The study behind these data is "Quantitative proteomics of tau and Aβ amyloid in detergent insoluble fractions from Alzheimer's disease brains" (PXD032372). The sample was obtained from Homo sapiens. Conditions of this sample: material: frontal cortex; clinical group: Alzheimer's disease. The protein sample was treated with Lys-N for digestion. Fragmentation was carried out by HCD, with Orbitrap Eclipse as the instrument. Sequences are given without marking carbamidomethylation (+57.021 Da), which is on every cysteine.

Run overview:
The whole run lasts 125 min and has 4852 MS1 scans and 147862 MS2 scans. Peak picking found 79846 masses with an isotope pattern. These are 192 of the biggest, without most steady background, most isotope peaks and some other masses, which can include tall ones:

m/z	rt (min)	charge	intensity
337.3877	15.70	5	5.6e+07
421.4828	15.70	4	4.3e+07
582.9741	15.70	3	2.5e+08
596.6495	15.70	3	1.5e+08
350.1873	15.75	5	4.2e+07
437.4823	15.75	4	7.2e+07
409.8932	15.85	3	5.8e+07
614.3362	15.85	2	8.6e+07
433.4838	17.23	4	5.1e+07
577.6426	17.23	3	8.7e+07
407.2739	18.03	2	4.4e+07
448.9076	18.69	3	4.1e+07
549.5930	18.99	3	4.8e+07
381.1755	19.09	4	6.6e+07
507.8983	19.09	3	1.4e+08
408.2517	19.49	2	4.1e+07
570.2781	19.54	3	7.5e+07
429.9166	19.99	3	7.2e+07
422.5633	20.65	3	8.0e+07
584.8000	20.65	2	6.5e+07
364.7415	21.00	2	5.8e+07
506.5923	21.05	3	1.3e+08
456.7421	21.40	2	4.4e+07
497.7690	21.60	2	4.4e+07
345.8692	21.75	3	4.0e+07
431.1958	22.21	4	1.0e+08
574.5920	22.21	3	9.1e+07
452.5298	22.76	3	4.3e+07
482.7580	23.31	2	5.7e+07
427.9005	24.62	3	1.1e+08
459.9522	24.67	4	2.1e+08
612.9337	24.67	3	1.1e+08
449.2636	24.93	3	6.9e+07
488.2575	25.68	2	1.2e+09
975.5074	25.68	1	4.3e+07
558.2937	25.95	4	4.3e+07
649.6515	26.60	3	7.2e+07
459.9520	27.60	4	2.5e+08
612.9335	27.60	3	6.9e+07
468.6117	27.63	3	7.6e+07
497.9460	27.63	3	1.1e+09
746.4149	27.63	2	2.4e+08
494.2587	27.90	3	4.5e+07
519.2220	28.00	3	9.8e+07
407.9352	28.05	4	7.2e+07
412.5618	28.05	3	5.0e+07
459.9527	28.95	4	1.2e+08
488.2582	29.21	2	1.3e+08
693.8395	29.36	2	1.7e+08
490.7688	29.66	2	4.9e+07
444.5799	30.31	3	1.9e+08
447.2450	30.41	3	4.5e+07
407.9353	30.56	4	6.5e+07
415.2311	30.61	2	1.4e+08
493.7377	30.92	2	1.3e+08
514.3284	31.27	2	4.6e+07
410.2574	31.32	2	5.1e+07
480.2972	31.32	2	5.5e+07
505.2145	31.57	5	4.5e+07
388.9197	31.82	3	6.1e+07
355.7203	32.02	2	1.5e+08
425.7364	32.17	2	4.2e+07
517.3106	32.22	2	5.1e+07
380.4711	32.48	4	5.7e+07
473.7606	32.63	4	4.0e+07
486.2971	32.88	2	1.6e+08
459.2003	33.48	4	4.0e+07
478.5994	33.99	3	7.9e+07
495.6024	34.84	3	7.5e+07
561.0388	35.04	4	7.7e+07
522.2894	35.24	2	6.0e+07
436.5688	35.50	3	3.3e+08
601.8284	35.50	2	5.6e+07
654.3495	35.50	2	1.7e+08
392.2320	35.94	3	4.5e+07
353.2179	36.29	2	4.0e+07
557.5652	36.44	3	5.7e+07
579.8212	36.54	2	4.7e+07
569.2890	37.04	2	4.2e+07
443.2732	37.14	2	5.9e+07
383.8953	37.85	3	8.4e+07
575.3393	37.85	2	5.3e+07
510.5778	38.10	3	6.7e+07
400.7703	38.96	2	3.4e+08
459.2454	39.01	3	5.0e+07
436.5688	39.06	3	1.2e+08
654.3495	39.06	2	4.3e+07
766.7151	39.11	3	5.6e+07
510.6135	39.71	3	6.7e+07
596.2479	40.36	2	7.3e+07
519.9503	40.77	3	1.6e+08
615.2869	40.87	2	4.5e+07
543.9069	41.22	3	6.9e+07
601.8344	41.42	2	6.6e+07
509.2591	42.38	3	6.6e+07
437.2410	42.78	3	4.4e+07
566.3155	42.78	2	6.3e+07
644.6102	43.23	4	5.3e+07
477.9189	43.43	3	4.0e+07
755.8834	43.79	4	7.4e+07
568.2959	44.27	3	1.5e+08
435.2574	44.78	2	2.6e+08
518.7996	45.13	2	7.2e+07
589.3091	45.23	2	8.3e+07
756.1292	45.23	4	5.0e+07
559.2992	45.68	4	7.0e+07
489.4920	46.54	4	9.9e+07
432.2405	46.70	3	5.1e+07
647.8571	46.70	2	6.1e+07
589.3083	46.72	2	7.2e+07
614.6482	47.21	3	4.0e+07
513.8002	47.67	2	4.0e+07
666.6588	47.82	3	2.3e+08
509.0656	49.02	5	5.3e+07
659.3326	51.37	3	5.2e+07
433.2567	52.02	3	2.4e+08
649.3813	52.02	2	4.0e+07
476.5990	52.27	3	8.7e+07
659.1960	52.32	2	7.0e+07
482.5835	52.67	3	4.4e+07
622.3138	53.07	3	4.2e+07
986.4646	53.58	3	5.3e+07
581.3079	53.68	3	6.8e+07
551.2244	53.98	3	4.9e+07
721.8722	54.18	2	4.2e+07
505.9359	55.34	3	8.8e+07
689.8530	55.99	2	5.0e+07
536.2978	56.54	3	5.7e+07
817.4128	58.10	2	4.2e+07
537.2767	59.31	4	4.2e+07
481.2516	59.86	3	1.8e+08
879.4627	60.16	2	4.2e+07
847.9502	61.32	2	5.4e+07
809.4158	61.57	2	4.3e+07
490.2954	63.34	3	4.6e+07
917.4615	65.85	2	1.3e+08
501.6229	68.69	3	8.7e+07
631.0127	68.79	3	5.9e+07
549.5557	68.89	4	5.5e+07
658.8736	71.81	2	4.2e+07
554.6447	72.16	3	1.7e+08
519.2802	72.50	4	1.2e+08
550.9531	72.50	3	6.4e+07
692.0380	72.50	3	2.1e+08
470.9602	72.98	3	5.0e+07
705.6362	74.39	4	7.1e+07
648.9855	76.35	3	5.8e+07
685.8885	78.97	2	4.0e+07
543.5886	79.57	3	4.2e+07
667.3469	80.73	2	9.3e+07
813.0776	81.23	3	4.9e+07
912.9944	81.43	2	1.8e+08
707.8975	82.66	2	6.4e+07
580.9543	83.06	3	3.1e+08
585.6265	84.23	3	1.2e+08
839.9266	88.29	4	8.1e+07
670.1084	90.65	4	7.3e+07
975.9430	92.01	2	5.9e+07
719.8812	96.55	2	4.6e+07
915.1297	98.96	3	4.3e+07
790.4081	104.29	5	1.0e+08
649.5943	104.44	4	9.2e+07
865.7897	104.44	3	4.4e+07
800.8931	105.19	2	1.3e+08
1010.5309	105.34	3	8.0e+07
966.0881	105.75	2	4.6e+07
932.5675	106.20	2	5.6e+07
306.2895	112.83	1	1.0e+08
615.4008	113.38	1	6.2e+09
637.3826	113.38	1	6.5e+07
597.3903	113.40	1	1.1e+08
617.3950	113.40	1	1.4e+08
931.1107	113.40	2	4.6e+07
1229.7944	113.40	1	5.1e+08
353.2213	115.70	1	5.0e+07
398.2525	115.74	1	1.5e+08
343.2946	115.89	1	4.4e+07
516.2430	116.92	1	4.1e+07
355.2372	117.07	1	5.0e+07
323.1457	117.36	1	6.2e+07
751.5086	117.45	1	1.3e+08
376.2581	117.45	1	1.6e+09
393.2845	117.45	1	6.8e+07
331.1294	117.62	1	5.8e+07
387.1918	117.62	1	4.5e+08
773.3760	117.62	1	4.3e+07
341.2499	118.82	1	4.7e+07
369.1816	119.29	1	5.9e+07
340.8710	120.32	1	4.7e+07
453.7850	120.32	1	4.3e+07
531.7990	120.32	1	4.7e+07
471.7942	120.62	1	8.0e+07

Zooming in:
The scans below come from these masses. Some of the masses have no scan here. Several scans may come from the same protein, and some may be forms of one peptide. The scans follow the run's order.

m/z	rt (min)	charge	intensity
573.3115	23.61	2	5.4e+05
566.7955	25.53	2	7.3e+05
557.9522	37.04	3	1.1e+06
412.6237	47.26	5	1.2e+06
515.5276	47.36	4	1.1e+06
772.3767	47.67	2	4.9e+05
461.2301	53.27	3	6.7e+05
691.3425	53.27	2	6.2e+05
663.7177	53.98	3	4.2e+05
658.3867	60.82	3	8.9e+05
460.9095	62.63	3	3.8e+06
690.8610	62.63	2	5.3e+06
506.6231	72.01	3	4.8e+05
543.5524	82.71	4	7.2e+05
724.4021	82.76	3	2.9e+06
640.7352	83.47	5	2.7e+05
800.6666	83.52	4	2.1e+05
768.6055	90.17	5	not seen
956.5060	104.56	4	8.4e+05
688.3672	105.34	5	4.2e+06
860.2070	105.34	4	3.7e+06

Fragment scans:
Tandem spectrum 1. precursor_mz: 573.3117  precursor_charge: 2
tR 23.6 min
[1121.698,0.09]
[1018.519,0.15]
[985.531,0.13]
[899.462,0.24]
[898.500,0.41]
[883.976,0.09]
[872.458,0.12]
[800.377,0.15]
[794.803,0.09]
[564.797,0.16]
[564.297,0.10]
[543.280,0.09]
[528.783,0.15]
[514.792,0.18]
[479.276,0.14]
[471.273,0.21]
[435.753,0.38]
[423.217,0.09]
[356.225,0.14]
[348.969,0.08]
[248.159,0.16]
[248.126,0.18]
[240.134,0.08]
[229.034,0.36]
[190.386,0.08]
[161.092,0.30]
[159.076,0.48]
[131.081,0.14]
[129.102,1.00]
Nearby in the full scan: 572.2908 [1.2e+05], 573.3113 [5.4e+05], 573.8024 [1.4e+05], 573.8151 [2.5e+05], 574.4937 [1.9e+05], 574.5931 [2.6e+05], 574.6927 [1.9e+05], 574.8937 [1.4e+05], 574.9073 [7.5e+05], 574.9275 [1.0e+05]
Best hit: KNLKEDGISAA
Confidence: fairly confident
Protein: Guanine nucleotide-binding protein G(o) subunit alpha (GNAO1, P09471)
Marked peaks:
y2 +AA	161.092
y3 +S	248.126
b3 +KNL	356.225
b8	898.500
b9 +S	985.531
b10²⁺ +A	528.783
p-H2O²⁺	564.297
p-NH3²⁺	564.797

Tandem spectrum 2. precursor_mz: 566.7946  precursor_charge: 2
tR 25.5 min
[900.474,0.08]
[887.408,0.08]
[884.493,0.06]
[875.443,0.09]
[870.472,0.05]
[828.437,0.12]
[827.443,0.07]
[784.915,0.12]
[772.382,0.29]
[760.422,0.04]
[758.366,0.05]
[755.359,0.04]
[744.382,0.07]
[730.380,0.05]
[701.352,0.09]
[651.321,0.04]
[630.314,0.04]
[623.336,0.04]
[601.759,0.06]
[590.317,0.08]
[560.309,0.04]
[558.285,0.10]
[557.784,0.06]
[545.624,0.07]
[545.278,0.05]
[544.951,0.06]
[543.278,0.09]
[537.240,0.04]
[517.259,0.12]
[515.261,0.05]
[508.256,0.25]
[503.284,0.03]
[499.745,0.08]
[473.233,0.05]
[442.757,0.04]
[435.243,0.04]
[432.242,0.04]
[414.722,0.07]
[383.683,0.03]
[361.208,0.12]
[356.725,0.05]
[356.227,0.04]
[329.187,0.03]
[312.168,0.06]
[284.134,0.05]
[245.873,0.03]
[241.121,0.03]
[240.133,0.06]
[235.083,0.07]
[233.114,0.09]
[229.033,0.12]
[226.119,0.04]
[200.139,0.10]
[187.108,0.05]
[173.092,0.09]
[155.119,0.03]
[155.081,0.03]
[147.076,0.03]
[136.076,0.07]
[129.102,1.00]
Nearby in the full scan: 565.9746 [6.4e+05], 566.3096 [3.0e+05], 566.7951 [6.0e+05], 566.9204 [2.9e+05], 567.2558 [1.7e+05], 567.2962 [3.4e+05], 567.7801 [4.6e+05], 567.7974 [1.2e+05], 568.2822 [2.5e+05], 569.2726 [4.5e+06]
Best hit: KEDGISAAKDV
Confidence: confident
Protein: Guanine nucleotide-binding protein G(o) subunit alpha (GNAO1, P09471)
Marked peaks:
y2 +DV	233.114
y3 +K	361.208
y4 +A	432.242
y5 +A	503.284
y6 +S	590.317
y8 +GI	760.422
y9 +D	875.443
b5	543.278
b6 +S	630.314
b7 +A	701.352
b8 +A	772.382
b9 +K	900.474
b10²⁺ +D	508.256
b2-H2O	240.133
b2-NH3	241.121
b8-NH3	755.359
b10-NH3²⁺	499.745
p-H2O²⁺	557.784
p-NH3²⁺	558.285

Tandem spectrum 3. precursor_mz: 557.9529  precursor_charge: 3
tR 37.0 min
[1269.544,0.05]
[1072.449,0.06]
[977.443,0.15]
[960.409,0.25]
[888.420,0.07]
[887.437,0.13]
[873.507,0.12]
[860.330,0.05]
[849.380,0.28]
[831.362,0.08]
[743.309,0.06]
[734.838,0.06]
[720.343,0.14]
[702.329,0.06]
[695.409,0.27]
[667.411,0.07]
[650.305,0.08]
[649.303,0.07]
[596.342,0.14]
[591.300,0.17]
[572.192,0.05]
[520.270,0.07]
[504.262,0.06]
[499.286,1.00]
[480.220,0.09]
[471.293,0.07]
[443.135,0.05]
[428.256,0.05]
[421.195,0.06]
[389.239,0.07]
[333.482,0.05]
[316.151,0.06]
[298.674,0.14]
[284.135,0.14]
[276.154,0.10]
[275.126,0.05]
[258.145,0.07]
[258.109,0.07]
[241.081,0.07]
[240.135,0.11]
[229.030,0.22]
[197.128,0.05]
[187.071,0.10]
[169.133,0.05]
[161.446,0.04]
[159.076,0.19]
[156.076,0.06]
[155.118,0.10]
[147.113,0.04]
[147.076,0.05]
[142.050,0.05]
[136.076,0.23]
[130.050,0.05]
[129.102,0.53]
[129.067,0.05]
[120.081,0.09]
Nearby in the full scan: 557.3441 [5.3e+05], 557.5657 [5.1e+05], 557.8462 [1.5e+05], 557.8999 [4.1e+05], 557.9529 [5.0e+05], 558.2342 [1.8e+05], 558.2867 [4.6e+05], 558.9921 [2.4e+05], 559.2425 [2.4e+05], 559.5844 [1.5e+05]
Best hit: KEAVAPVQEESDLEK
Confidence: confident
Protein: Cytoplasmic dynein 1 intermediate chain 2 (DYNC1I2, Q13409)
Marked peaks:
y1 +K	147.113
y2 +E	276.154
y3 +L	389.239
y4 +D	504.262
y5 +S	591.300
y6 +E	720.343
y7 +E	849.380
y8 +Q	977.443
b2 +KE	258.145
b4 +AV	428.256
b5 +A	499.286
b6 +P	596.342
b6²⁺	298.674
b7 +V	695.409
y1-H2O	129.102
y6-H2O	702.329
y7-H2O	831.362
y8-NH3	960.409
y8-H2O²⁺	480.220
b2-H2O	240.135
a5	471.293
a7	667.411
internal PV-CO	169.133
internal PV	197.128
internal QE	258.109
internal SDL	316.151

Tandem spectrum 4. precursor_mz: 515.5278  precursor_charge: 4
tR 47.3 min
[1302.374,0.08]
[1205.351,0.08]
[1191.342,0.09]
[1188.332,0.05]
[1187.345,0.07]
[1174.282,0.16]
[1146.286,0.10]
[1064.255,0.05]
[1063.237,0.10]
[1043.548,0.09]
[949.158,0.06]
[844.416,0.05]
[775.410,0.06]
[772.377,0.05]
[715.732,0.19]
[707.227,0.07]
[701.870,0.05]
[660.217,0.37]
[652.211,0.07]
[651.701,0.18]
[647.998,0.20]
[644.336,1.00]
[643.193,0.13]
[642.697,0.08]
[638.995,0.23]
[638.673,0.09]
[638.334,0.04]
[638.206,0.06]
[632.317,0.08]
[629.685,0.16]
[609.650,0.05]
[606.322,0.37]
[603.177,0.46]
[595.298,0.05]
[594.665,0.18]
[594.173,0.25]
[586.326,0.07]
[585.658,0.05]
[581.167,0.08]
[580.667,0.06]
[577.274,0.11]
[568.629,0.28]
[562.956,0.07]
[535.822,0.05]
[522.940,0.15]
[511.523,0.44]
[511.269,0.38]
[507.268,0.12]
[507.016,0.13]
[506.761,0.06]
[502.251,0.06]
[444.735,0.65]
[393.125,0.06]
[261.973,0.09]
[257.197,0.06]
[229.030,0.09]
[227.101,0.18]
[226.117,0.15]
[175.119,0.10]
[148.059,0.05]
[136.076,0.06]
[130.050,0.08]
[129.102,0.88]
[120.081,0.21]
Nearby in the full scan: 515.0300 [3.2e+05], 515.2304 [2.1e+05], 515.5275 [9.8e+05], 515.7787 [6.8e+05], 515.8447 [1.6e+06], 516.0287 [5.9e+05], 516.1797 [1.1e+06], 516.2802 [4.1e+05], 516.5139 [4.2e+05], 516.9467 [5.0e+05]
Best hit: KNLHFRLFDVGGQRSER
Confidence: confident
Protein: Guanine nucleotide-binding protein G(o) subunit alpha (GNAO1, P09471)
Marked peaks:
y1 +R	175.119
y8²⁺	444.735
y9²⁺ +D	502.251
y11²⁺ +LF	632.317
y13³⁺ +FR	522.940
y14³⁺ +H	568.629
y15³⁺ +L	606.322
y16³⁺ +N	644.336
b9²⁺	586.326
y7-NH3	772.377
y12-NH3²⁺	701.870
b2-NH3	226.117
p-NH3⁴⁺	511.269
Imm-F	120.081
p-NH3⁴⁺ iso1	511.523

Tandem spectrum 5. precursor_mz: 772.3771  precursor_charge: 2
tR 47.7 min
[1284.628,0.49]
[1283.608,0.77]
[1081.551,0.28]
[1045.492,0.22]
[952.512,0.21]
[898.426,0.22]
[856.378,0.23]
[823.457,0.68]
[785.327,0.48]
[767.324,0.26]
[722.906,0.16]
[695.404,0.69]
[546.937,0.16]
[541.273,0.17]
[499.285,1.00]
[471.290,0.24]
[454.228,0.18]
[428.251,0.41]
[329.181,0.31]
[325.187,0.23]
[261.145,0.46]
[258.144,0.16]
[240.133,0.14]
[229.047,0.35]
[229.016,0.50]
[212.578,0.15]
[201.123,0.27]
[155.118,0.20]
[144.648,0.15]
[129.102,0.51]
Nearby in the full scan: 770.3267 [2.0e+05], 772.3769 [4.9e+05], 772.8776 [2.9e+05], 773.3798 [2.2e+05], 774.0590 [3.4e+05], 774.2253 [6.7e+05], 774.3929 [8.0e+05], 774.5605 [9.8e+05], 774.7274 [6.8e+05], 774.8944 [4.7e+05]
Compared with scan 3, this peptide measures about 128.10 Da lighter. Recurring here: scan 3's b2, b4, b5 and b7. Moved by the same mass: that scan's y3 to 261.145 (y2 here).
Best hit: KEAVAPVQEESDLE
Confidence: confident
Protein: Cytoplasmic dynein 1 intermediate chain 2 (DYNC1I2, Q13409)
Marked peaks:
y2 +LE	261.145
b2 +KE	258.144
b3 +A	329.181
b4 +V	428.251
b5 +A	499.285
b7 +PV	695.404
b8 +Q	823.457
b9 +E	952.512
b10 +E	1081.551
b10²⁺	541.273
b12 +SD	1283.608
b2-H2O	240.133
a5	471.290
internal PVQ	325.187
internal PVQE	454.228

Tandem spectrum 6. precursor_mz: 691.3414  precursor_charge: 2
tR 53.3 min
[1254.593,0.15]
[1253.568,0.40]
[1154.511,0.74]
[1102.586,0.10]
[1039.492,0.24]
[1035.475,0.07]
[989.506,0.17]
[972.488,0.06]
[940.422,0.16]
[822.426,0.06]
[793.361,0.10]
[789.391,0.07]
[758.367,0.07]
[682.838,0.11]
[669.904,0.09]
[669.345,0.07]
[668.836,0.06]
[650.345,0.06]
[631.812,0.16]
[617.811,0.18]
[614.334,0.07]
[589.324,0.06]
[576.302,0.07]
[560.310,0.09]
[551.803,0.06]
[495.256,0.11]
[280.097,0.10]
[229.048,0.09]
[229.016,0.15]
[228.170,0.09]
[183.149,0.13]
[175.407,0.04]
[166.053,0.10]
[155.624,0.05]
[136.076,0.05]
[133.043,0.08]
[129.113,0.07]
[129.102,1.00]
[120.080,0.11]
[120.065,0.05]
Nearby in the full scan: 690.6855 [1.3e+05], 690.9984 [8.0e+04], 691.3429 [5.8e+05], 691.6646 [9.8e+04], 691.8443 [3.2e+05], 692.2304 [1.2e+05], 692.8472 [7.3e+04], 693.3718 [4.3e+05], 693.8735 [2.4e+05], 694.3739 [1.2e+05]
Best hit: KVDVFREDLCT
Confidence: confident
Protein: Proteasome activator complex subunit 1 (PSME1, Q06323)
Marked peaks:
y1 +T	120.065
y2 +C	280.097
y6	793.361
y7 +F	940.422
y8 +V	1039.492
y9 +D	1154.511
y10 +V	1253.568
b2 +KV	228.170
b5 +DVF	589.324
b8 +RED	989.506
b8²⁺	495.256
b9 +L	1102.586
b9²⁺	551.803
b10²⁺ +C	631.812
b8-NH3	972.488
p-NH3²⁺	682.838
Imm-F	120.080
Imm-R	129.113
Imm-C(cam)	133.043

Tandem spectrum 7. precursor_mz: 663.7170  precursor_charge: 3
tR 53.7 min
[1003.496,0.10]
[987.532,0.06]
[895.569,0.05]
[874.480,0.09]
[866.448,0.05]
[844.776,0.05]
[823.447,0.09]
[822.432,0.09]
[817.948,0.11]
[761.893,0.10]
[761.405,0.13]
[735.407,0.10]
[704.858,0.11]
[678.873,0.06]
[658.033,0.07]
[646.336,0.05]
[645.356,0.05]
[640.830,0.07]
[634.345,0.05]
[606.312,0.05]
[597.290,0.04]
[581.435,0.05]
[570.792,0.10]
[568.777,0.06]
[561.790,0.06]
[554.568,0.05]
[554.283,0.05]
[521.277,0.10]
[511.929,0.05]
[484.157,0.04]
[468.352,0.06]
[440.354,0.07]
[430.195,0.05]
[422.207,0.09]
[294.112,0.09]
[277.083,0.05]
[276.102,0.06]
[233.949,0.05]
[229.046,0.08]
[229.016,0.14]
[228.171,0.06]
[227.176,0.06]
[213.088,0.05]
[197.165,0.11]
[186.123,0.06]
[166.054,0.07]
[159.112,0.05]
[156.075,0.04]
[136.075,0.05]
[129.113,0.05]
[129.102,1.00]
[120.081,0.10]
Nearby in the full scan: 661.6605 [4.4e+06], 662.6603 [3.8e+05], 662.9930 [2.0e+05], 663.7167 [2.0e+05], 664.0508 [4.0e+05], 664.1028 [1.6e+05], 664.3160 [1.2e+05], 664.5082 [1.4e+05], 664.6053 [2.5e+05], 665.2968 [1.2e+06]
Best hit: KLLLLGAGESGKSTIVKQM[+15.9949]
Confidence: confident
Protein: Guanine nucleotide-binding protein G(o) subunit alpha (GNAO1, P09471) (or a close relative)
Marked peaks:
y1 +M[+15.9949]	166.054
y2 +Q	294.112
y3 +K	422.207
y4 +V	521.277
y6 +TI	735.407
y7 +S	822.432
y12²⁺	640.830
y14²⁺ +GA	704.858
y15²⁺ +L	761.405
y16²⁺ +L	817.948
y17²⁺ +L	874.480
b4	468.352
b5 +L	581.435
b9	895.569
y2-H2O	276.102
y2-NH3	277.083
p-NH3³⁺	658.033

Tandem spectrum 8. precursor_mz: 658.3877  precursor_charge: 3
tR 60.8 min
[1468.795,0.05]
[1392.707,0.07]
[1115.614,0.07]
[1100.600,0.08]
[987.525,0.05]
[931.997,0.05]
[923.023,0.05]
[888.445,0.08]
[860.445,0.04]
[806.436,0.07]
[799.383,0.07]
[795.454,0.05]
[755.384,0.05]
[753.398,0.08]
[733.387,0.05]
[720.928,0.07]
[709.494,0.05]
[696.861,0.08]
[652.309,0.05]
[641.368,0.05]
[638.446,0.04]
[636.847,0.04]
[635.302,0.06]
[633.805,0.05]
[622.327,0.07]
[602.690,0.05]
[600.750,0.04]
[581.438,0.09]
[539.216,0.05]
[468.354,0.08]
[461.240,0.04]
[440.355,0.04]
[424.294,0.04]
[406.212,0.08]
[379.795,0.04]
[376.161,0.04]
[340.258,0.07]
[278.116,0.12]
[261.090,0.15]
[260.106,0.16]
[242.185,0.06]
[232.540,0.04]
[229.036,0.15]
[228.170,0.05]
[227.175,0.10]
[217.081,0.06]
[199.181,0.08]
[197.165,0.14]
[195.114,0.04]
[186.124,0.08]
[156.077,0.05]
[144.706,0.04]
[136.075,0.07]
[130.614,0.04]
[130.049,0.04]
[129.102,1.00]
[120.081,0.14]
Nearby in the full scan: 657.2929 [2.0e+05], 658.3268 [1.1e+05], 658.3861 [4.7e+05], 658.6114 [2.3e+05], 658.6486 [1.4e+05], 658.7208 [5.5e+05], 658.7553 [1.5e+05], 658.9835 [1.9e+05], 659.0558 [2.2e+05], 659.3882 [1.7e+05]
Relative to scan 7, this peptide measures about 15.99 Da lighter. Recurring here: that scan's b4 and b5. Shifted by that mass, divided by the ion's charge: that scan's y2 to 278.116, y3 to 406.212, y7 to 806.436, y14²⁺ to 696.861, y15²⁺ to 753.398.
Best hit: KLLLLGAGESGKSTIVKQM
Confidence: fairly confident
Protein: Guanine nucleotide-binding protein G(o) subunit alpha (GNAO1, P09471) (or a close relative)
Marked peaks:
y2 +QM	278.116
y3 +K	406.212
y7	806.436
y14	1392.707
y14²⁺	696.861
y15²⁺ +L	753.398
y18²⁺ +LLL	923.023
b2 +KL	242.185
b4 +LL	468.354
b5 +L	581.438
b7 +GA	709.494
y2-H2O	260.106
y2-NH3	261.090
a4	440.355
internal LLL	340.258

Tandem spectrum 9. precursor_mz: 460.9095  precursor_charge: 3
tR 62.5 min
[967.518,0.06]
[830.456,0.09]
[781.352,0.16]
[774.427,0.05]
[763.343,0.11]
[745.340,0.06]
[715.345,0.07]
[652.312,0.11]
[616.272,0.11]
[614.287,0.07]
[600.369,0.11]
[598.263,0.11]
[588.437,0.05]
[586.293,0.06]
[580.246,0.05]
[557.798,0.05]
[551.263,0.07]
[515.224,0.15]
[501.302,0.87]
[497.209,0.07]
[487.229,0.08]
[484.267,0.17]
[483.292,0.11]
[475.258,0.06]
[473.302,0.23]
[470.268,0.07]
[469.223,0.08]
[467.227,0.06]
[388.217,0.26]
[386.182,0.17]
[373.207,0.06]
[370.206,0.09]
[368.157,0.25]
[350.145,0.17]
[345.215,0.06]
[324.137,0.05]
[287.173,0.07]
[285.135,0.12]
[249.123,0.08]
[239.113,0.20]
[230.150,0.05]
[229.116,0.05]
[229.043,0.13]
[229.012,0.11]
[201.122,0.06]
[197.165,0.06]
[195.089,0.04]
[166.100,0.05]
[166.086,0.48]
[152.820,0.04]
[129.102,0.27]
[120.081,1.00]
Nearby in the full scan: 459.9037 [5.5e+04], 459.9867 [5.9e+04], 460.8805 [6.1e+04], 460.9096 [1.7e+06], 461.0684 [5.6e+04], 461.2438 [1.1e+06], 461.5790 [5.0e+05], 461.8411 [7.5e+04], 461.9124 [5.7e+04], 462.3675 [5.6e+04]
Best hit: KTTGIVETHFTF
Confidence: confident
Protein: Guanine nucleotide-binding protein G(o) subunit alpha (GNAO1, P09471) (or a close relative)
Marked peaks:
y1 +F	166.086
y4 +HFT	551.263
y5 +T	652.312
y6 +E	781.352
b2 +KT	230.150
b3²⁺ +T	166.100
b4 +G	388.217
b5 +I	501.302
b6 +V	600.369
b8 +ET	830.456
b9 +H	967.518
b9²⁺	484.267
b10²⁺ +F	557.798
y2-H2O	249.123
y6-H2O	763.343
b4-H2O	370.206
b5-H2O	483.292
b9-H2O²⁺	475.258
internal VE-CO	201.122
internal VE	229.116
internal TH	239.113
internal HF	285.135
internal ETH-H2O	350.145
internal ETH	368.157
internal TTGI	373.207
internal THF	386.182
internal VETH	467.227
internal THFT	487.229
internal ETHF	515.224
Imm-F	120.081

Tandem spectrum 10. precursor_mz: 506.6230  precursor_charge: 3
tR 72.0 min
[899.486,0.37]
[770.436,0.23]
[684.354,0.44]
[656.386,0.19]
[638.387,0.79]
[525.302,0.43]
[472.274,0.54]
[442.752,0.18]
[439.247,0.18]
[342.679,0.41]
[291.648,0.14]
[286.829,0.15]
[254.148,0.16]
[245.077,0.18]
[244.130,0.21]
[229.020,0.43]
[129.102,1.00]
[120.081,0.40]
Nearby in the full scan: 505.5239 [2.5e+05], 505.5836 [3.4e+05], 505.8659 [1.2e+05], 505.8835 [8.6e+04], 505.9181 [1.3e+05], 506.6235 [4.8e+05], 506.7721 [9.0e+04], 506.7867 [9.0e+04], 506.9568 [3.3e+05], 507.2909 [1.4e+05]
Best hit: KAPLDIPVPDPVKE
Confidence: fairly confident
Protein: Proteasome activator complex subunit 1 (PSME1, Q06323)
Marked peaks:
y4	472.274
y6 +PD	684.354
y6²⁺	342.679
b5	525.302
b6 +I	638.387
b5-H2O²⁺	254.148

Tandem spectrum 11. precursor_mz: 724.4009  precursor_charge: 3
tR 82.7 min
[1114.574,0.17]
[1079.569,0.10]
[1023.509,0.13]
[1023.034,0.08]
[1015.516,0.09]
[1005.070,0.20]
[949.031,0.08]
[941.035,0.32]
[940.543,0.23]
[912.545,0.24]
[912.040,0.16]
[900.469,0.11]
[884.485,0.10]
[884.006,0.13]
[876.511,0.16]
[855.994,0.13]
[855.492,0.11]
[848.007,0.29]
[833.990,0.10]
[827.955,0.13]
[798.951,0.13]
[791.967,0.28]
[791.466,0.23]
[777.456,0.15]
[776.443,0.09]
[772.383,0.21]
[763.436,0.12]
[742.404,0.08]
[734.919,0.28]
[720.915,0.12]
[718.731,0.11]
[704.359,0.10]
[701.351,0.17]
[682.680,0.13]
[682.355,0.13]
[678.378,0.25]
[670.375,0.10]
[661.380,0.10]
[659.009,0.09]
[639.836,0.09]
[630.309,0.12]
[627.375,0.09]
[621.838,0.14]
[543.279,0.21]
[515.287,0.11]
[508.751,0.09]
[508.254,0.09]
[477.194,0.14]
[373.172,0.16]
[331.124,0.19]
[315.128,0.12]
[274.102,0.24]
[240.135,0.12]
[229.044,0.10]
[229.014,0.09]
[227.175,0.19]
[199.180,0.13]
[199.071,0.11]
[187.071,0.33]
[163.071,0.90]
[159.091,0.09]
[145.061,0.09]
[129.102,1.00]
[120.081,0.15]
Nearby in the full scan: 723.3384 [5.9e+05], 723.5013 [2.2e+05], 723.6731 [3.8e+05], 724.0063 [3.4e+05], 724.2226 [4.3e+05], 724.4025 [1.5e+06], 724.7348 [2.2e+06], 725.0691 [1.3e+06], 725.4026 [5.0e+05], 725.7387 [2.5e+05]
Relative to scan 2, the neutral mass is about 1038.61 Da heavier. The peaks in common include scan 2's b5, b6, b7, b8, b9 and b10²⁺.
Best hit: KEDGISAAKDVKLLLLGAGESG
Confidence: confident
Protein: Guanine nucleotide-binding protein G(o) subunit alpha (GNAO1, P09471)
Marked peaks:
y2 +SG	163.071
y6	477.194
b3 +KED	373.172
b5 +GI	543.279
b6 +S	630.309
b7 +A	701.351
b8 +A	772.383
b9 +K	900.469
b10 +D	1015.516
b10²⁺	508.254
b11 +V	1114.574
b12²⁺ +K	621.838
b13²⁺ +L	678.378
b14²⁺ +L	734.919
b15²⁺ +L	791.466
b16²⁺ +L	848.007
b17²⁺ +G	876.511
b18²⁺ +A	912.040
b19²⁺ +G	940.543
b20²⁺ +E	1005.070
y2-H2O	145.061
y3-H2O	274.102
y4-H2O	331.124
y20-NH3²⁺	949.031
b2-H2O	240.135
p-NH3³⁺	718.731
internal GE	187.071
internal LL-CO	199.180
internal LL	227.175
internal GAGE	315.128
b15²⁺ iso1	791.967
b18²⁺ iso1	912.545

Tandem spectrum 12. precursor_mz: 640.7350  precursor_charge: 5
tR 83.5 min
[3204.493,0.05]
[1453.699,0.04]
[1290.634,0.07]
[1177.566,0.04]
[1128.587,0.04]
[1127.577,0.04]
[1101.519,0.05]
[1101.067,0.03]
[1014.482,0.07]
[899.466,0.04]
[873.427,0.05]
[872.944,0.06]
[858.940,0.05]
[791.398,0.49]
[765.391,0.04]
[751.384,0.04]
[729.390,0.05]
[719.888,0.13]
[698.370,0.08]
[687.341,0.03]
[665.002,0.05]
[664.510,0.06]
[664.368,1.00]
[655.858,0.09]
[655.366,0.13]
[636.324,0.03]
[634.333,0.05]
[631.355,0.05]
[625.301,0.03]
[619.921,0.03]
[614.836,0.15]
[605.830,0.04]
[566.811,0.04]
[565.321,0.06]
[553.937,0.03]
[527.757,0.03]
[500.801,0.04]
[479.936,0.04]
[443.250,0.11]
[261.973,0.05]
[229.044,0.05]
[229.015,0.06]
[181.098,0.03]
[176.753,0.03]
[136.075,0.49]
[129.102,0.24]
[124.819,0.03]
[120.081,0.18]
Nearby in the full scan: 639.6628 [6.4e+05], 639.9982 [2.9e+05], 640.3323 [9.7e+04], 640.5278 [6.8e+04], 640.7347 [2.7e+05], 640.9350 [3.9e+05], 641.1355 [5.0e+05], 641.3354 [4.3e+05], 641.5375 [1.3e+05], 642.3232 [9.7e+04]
Best hit: KYYLDSLDRIGAADYQPTEQDILRTRV
Confidence: fairly confident
Protein: Guanine nucleotide-binding protein G(o) subunit alpha (GNAO1, P09471)
Marked peaks:
y8²⁺	500.801
y9²⁺ +E	565.321
y11²⁺ +PT	664.368
y11³⁺	443.250
b10²⁺	634.333
b12²⁺ +GA	698.370
b14²⁺ +AD	791.398
b15²⁺ +Y	872.944
y11-H2O²⁺	655.366
y11-NH3²⁺	655.858
y12-NH3²⁺	719.888
y14-NH3²⁺	858.940
Imm-Y	136.075

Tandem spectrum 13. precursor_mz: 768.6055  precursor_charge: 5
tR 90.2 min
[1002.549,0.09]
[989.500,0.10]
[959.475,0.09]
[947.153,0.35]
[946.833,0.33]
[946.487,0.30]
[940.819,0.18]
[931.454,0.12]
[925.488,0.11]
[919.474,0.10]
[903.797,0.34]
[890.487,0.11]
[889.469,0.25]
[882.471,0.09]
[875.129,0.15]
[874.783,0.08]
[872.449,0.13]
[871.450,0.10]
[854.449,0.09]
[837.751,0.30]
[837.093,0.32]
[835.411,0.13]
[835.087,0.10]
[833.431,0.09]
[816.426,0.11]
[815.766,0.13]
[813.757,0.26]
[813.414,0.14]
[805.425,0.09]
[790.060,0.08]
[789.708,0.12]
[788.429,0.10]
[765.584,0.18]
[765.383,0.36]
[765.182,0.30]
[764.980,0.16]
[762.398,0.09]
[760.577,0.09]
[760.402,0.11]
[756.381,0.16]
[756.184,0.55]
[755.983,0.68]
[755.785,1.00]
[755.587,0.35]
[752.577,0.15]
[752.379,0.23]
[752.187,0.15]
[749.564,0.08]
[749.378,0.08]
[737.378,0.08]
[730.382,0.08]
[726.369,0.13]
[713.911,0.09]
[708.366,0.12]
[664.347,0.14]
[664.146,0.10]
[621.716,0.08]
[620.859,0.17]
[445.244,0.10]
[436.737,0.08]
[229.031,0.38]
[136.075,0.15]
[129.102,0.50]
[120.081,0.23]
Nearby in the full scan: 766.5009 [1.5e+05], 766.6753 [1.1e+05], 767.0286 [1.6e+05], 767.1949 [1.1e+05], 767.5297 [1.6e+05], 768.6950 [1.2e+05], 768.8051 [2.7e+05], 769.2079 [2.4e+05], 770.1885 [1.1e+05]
Best hit: KPVVYSNTIQSLAAIVRAM[+15.9949]DTLGIEYGDKERKADA
Confidence: fairly confident
Protein: Guanine nucleotide-binding protein G(o) subunit alpha (GNAO1, P09471)
Marked peaks:
y9	989.500
y13²⁺	726.369
y15²⁺ +TL	833.431
y22³⁺	813.414
y23³⁺ +A	837.093
y24³⁺ +L	874.783
y25³⁺ +S	903.797
y26³⁺ +Q	946.487
b7	788.429
b8 +T	889.469
b8²⁺	445.244
b9 +I	1002.549
b23³⁺	815.766
b8-H2O	871.450
b8-NH3	872.449
b8-NH3²⁺	436.737
Imm-Y	136.075

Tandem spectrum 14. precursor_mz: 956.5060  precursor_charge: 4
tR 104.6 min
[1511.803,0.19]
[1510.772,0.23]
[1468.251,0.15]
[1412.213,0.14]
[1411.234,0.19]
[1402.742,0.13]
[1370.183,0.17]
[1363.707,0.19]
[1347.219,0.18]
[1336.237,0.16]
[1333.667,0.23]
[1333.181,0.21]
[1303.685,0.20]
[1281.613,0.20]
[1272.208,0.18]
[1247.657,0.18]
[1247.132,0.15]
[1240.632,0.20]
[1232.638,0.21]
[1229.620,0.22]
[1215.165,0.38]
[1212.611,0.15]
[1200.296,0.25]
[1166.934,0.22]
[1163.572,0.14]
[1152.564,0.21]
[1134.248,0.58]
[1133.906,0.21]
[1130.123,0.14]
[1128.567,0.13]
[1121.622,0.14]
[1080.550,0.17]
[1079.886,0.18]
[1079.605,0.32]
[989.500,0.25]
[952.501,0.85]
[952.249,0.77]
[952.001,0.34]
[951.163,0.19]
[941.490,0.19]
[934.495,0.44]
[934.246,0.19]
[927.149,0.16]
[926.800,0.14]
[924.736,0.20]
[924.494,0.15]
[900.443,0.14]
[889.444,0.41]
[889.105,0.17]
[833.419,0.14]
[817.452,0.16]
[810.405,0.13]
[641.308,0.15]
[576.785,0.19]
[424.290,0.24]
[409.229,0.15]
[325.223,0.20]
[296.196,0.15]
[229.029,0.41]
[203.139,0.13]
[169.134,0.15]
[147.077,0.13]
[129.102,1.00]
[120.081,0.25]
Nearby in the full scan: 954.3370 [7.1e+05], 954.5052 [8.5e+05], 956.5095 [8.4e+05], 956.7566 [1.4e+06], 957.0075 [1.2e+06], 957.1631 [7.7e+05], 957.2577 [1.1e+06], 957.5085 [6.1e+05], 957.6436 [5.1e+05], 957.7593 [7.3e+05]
Best hit: KPVVYSNTIQSLAAIVRAMDTLGIEYGDKERKADA
Confidence: fairly confident
Protein: Guanine nucleotide-binding protein G(o) subunit alpha (GNAO1, P09471)
Marked peaks:
y7	817.452
y7²⁺	409.229
y9 +GD	989.500
y10 +Y	1152.564
y10²⁺	576.785
y11 +E	1281.613
y11²⁺	641.308
y15²⁺	833.419
y23²⁺	1247.132
y24²⁺ +L	1303.685
y26²⁺ +QS	1411.234
y31³⁺	1133.906
y32³⁺ +V	1166.934
b3 +KPV	325.223
b4 +V	424.290
b21²⁺	1130.123
b23²⁺ +LG	1215.165
b25²⁺ +IE	1336.237
p-H2O⁴⁺	952.001
p-NH3⁴⁺	952.249
internal PVV	296.196
p-NH3⁴⁺ iso1	952.501
y31³⁺ iso1	1134.248

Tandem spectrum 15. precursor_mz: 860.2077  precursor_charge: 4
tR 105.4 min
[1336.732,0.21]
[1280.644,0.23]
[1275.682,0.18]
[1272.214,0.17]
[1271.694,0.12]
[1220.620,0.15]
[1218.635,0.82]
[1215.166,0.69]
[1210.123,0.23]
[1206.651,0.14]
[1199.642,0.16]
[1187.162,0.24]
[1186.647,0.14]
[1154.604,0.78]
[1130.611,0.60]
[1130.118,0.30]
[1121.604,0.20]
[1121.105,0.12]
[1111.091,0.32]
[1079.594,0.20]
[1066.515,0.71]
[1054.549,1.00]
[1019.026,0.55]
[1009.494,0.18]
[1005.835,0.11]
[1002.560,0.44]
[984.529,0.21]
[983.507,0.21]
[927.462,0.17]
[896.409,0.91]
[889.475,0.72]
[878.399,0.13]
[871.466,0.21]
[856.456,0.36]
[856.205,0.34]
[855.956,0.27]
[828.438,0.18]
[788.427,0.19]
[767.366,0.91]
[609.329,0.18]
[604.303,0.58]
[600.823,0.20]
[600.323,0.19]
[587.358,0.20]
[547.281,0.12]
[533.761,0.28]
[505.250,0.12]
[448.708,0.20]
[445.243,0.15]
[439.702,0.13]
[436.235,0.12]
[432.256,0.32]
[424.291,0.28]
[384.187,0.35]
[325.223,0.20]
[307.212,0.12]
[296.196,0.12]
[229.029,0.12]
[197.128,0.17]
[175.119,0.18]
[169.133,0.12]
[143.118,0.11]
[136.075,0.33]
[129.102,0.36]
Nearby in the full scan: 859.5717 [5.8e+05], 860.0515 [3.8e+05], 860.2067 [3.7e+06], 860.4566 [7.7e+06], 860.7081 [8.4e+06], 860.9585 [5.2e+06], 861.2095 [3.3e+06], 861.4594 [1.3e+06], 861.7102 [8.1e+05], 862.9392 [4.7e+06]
Compared with scan 14, this peptide measures about 385.19 Da lighter. The peaks in common include scan 14's b3, b4, b21²⁺ and b23²⁺. Shifted by that mass, divided by the ion's charge: scan 14's y7 to 432.256 (y3 here), y9 to 604.303 (y5 here), y10 to 767.366 (y6 here), y10²⁺ to 384.187 (y6²⁺ here), y11 to 896.409 (y7 here).
Best hit: KPVVYSNTIQSLAAIVRAMDTLGIEYGDKER
Confidence: confident
Protein: Guanine nucleotide-binding protein G(o) subunit alpha (GNAO1, P09471)
Marked peaks:
y1 +R	175.119
y3 +KE	432.256
y4 +D	547.281
y5 +G	604.303
y6 +Y	767.366
y6²⁺	384.187
y7 +E	896.409
y7²⁺	448.708
y8 +I	1009.494
y8²⁺	505.250
y9 +G	1066.515
y9²⁺	533.761
y11 +TL	1280.644
y17²⁺	983.507
y18²⁺ +A	1019.026
y19²⁺ +A	1054.549
y20²⁺ +L	1111.091
y21²⁺ +S	1154.604
y22²⁺ +Q	1218.635
b3 +KPV	325.223
b4 +V	424.291
b5 +Y	587.358
b7 +SN	788.427
b8 +T	889.475
b8²⁺	445.243
b9 +I	1002.560
b10 +Q	1130.611
b11²⁺ +S	609.329
b20²⁺	1079.594
b21²⁺ +T	1130.118
b22²⁺ +L	1186.647
b23²⁺ +G	1215.166
b24²⁺ +I	1271.694
y7-H2O	878.399
y7-H2O²⁺	439.702
y22-NH3²⁺	1210.123
b3-H2O	307.212
b8-H2O	871.466
b8-H2O²⁺	436.235
b11-H2O	1199.642
b11-H2O²⁺	600.323
b21-H2O²⁺	1121.105
b21-NH3²⁺	1121.604
b23-NH3²⁺	1206.651
p-NH3⁴⁺	855.956
internal PV-CO	169.133
internal PV	197.128
internal PVV	296.196
Imm-Y	136.075
b11-H2O²⁺ iso1	600.823
p-NH3⁴⁺ iso1	856.205
p-NH3⁴⁺ iso2	856.456

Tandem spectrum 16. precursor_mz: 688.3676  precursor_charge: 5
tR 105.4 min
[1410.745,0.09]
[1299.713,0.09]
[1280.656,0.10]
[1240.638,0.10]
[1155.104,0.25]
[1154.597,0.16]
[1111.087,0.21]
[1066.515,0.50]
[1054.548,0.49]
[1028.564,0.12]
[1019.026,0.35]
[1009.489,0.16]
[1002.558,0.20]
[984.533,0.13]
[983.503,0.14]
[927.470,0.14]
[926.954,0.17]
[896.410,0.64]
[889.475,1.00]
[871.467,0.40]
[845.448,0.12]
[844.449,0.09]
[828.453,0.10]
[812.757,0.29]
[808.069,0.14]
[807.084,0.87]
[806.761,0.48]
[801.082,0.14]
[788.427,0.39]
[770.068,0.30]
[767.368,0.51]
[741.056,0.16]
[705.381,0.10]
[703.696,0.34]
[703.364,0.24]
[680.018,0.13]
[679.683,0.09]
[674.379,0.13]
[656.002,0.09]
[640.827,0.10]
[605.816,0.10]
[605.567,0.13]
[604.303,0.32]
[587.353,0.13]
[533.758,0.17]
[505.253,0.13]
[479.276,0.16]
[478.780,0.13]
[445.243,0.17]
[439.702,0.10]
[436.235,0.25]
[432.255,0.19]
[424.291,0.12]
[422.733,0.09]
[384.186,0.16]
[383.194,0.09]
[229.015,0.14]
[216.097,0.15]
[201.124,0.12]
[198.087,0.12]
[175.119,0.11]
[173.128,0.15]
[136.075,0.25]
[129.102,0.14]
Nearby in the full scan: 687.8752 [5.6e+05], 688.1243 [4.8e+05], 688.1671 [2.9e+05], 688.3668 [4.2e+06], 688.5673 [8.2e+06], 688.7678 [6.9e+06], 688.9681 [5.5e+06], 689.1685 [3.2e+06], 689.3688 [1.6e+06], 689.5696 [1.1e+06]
The same neutral mass as scan 15, in a different charge state and at about the same time. The peaks in common include that scan's y9, y9²⁺, y11, y17²⁺, y18²⁺, y19²⁺, y20²⁺ and y21²⁺.
Best hit: KPVVYSNTIQSLAAIVRAMDTLGIEYGDKER
Confidence: confident
Protein: Guanine nucleotide-binding protein G(o) subunit alpha (GNAO1, P09471)
Marked peaks:
y1 +R	175.119
y3 +KE	432.255
y5 +GD	604.303
y6 +Y	767.368
y6²⁺	384.186
y7 +E	896.410
y8 +I	1009.489
y8²⁺	505.253
y9 +G	1066.515
y9²⁺	533.758
y11 +TL	1280.656
y11²⁺	640.827
y16²⁺	926.954
y17²⁺ +I	983.503
y17³⁺	656.002
y18²⁺ +A	1019.026
y18³⁺	679.683
y19²⁺ +A	1054.548
y19³⁺	703.364
y20²⁺ +L	1111.087
y20³⁺	741.056
y21²⁺ +S	1154.597
y21³⁺	770.068
y22³⁺ +Q	812.757
b4	424.291
b5 +Y	587.353
b6 +S	674.379
b7 +N	788.427
b8 +T	889.475
b8²⁺	445.243
b9 +I	1002.558
y7-H2O²⁺	439.702
b8-H2O	871.467
b8-H2O²⁺	436.235
internal SL-CO	173.128
internal NT-H2O	198.087
internal SL	201.124
internal NT	216.097
Imm-Y	136.075
y18³⁺ iso1	680.018
y19³⁺ iso1	703.696
y21²⁺ iso1	1155.104

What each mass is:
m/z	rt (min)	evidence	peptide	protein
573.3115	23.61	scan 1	KNLKEDGISAA	GNAO1
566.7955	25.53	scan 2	KEDGISAAKDV	GNAO1
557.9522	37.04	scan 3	KEAVAPVQEESDLEK	DYNC1I2
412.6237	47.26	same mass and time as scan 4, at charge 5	KNLHFRLFDVGGQRSER	GNAO1
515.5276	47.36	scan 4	KNLHFRLFDVGGQRSER	GNAO1
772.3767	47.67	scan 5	KEAVAPVQEESDLE	DYNC1I2
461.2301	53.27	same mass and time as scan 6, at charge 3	KVDVFREDLCT	PSME1
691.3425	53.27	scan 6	KVDVFREDLCT	PSME1
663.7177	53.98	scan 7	KLLLLGAGESGKSTIVKQM[+15.9949]	GNAO1 (or a close relative)
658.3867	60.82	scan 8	KLLLLGAGESGKSTIVKQM	GNAO1 (or a close relative)
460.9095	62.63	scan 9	KTTGIVETHFTF	GNAO1 (or a close relative)
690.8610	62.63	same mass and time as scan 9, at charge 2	KTTGIVETHFTF	GNAO1 (or a close relative)
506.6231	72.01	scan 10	KAPLDIPVPDPVKE	PSME1
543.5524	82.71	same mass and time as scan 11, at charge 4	KEDGISAAKDVKLLLLGAGESG	GNAO1
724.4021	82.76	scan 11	KEDGISAAKDVKLLLLGAGESG	GNAO1
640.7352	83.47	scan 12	KYYLDSLDRIGAADYQPTEQDILRTRV	GNAO1
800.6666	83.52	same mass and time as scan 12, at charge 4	KYYLDSLDRIGAADYQPTEQDILRTRV	GNAO1
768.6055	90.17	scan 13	KPVVYSNTIQSLAAIVRAM[+15.9949]DTLGIEYGDKERKADA	GNAO1
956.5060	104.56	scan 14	KPVVYSNTIQSLAAIVRAMDTLGIEYGDKERKADA	GNAO1
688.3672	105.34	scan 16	KPVVYSNTIQSLAAIVRAMDTLGIEYGDKER	GNAO1
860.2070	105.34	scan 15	KPVVYSNTIQSLAAIVRAMDTLGIEYGDKER	GNAO1

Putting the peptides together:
- Scans 1, 2, 4, 7, 8, 9, 11, 12, 13, 14, 15 and 16: 9 peptides of Guanine nucleotide-binding protein G(o) subunit alpha (GNAO1, P09471). These scans cover residues 21-53, 70-104 and 154-209 of its 354 residues. 2 of the peptides could also come from a close relative.
- Scans 3 and 5: 2 peptides of Cytoplasmic dynein 1 intermediate chain 2 (DYNC1I2, Q13409). These scans cover residues 41-55 of its 638 residues.
- Scans 6 and 10: 2 peptides of Proteasome activator complex subunit 1 (PSME1, Q06323). These scans cover residues 13-23 and 58-71 of its 249 residues.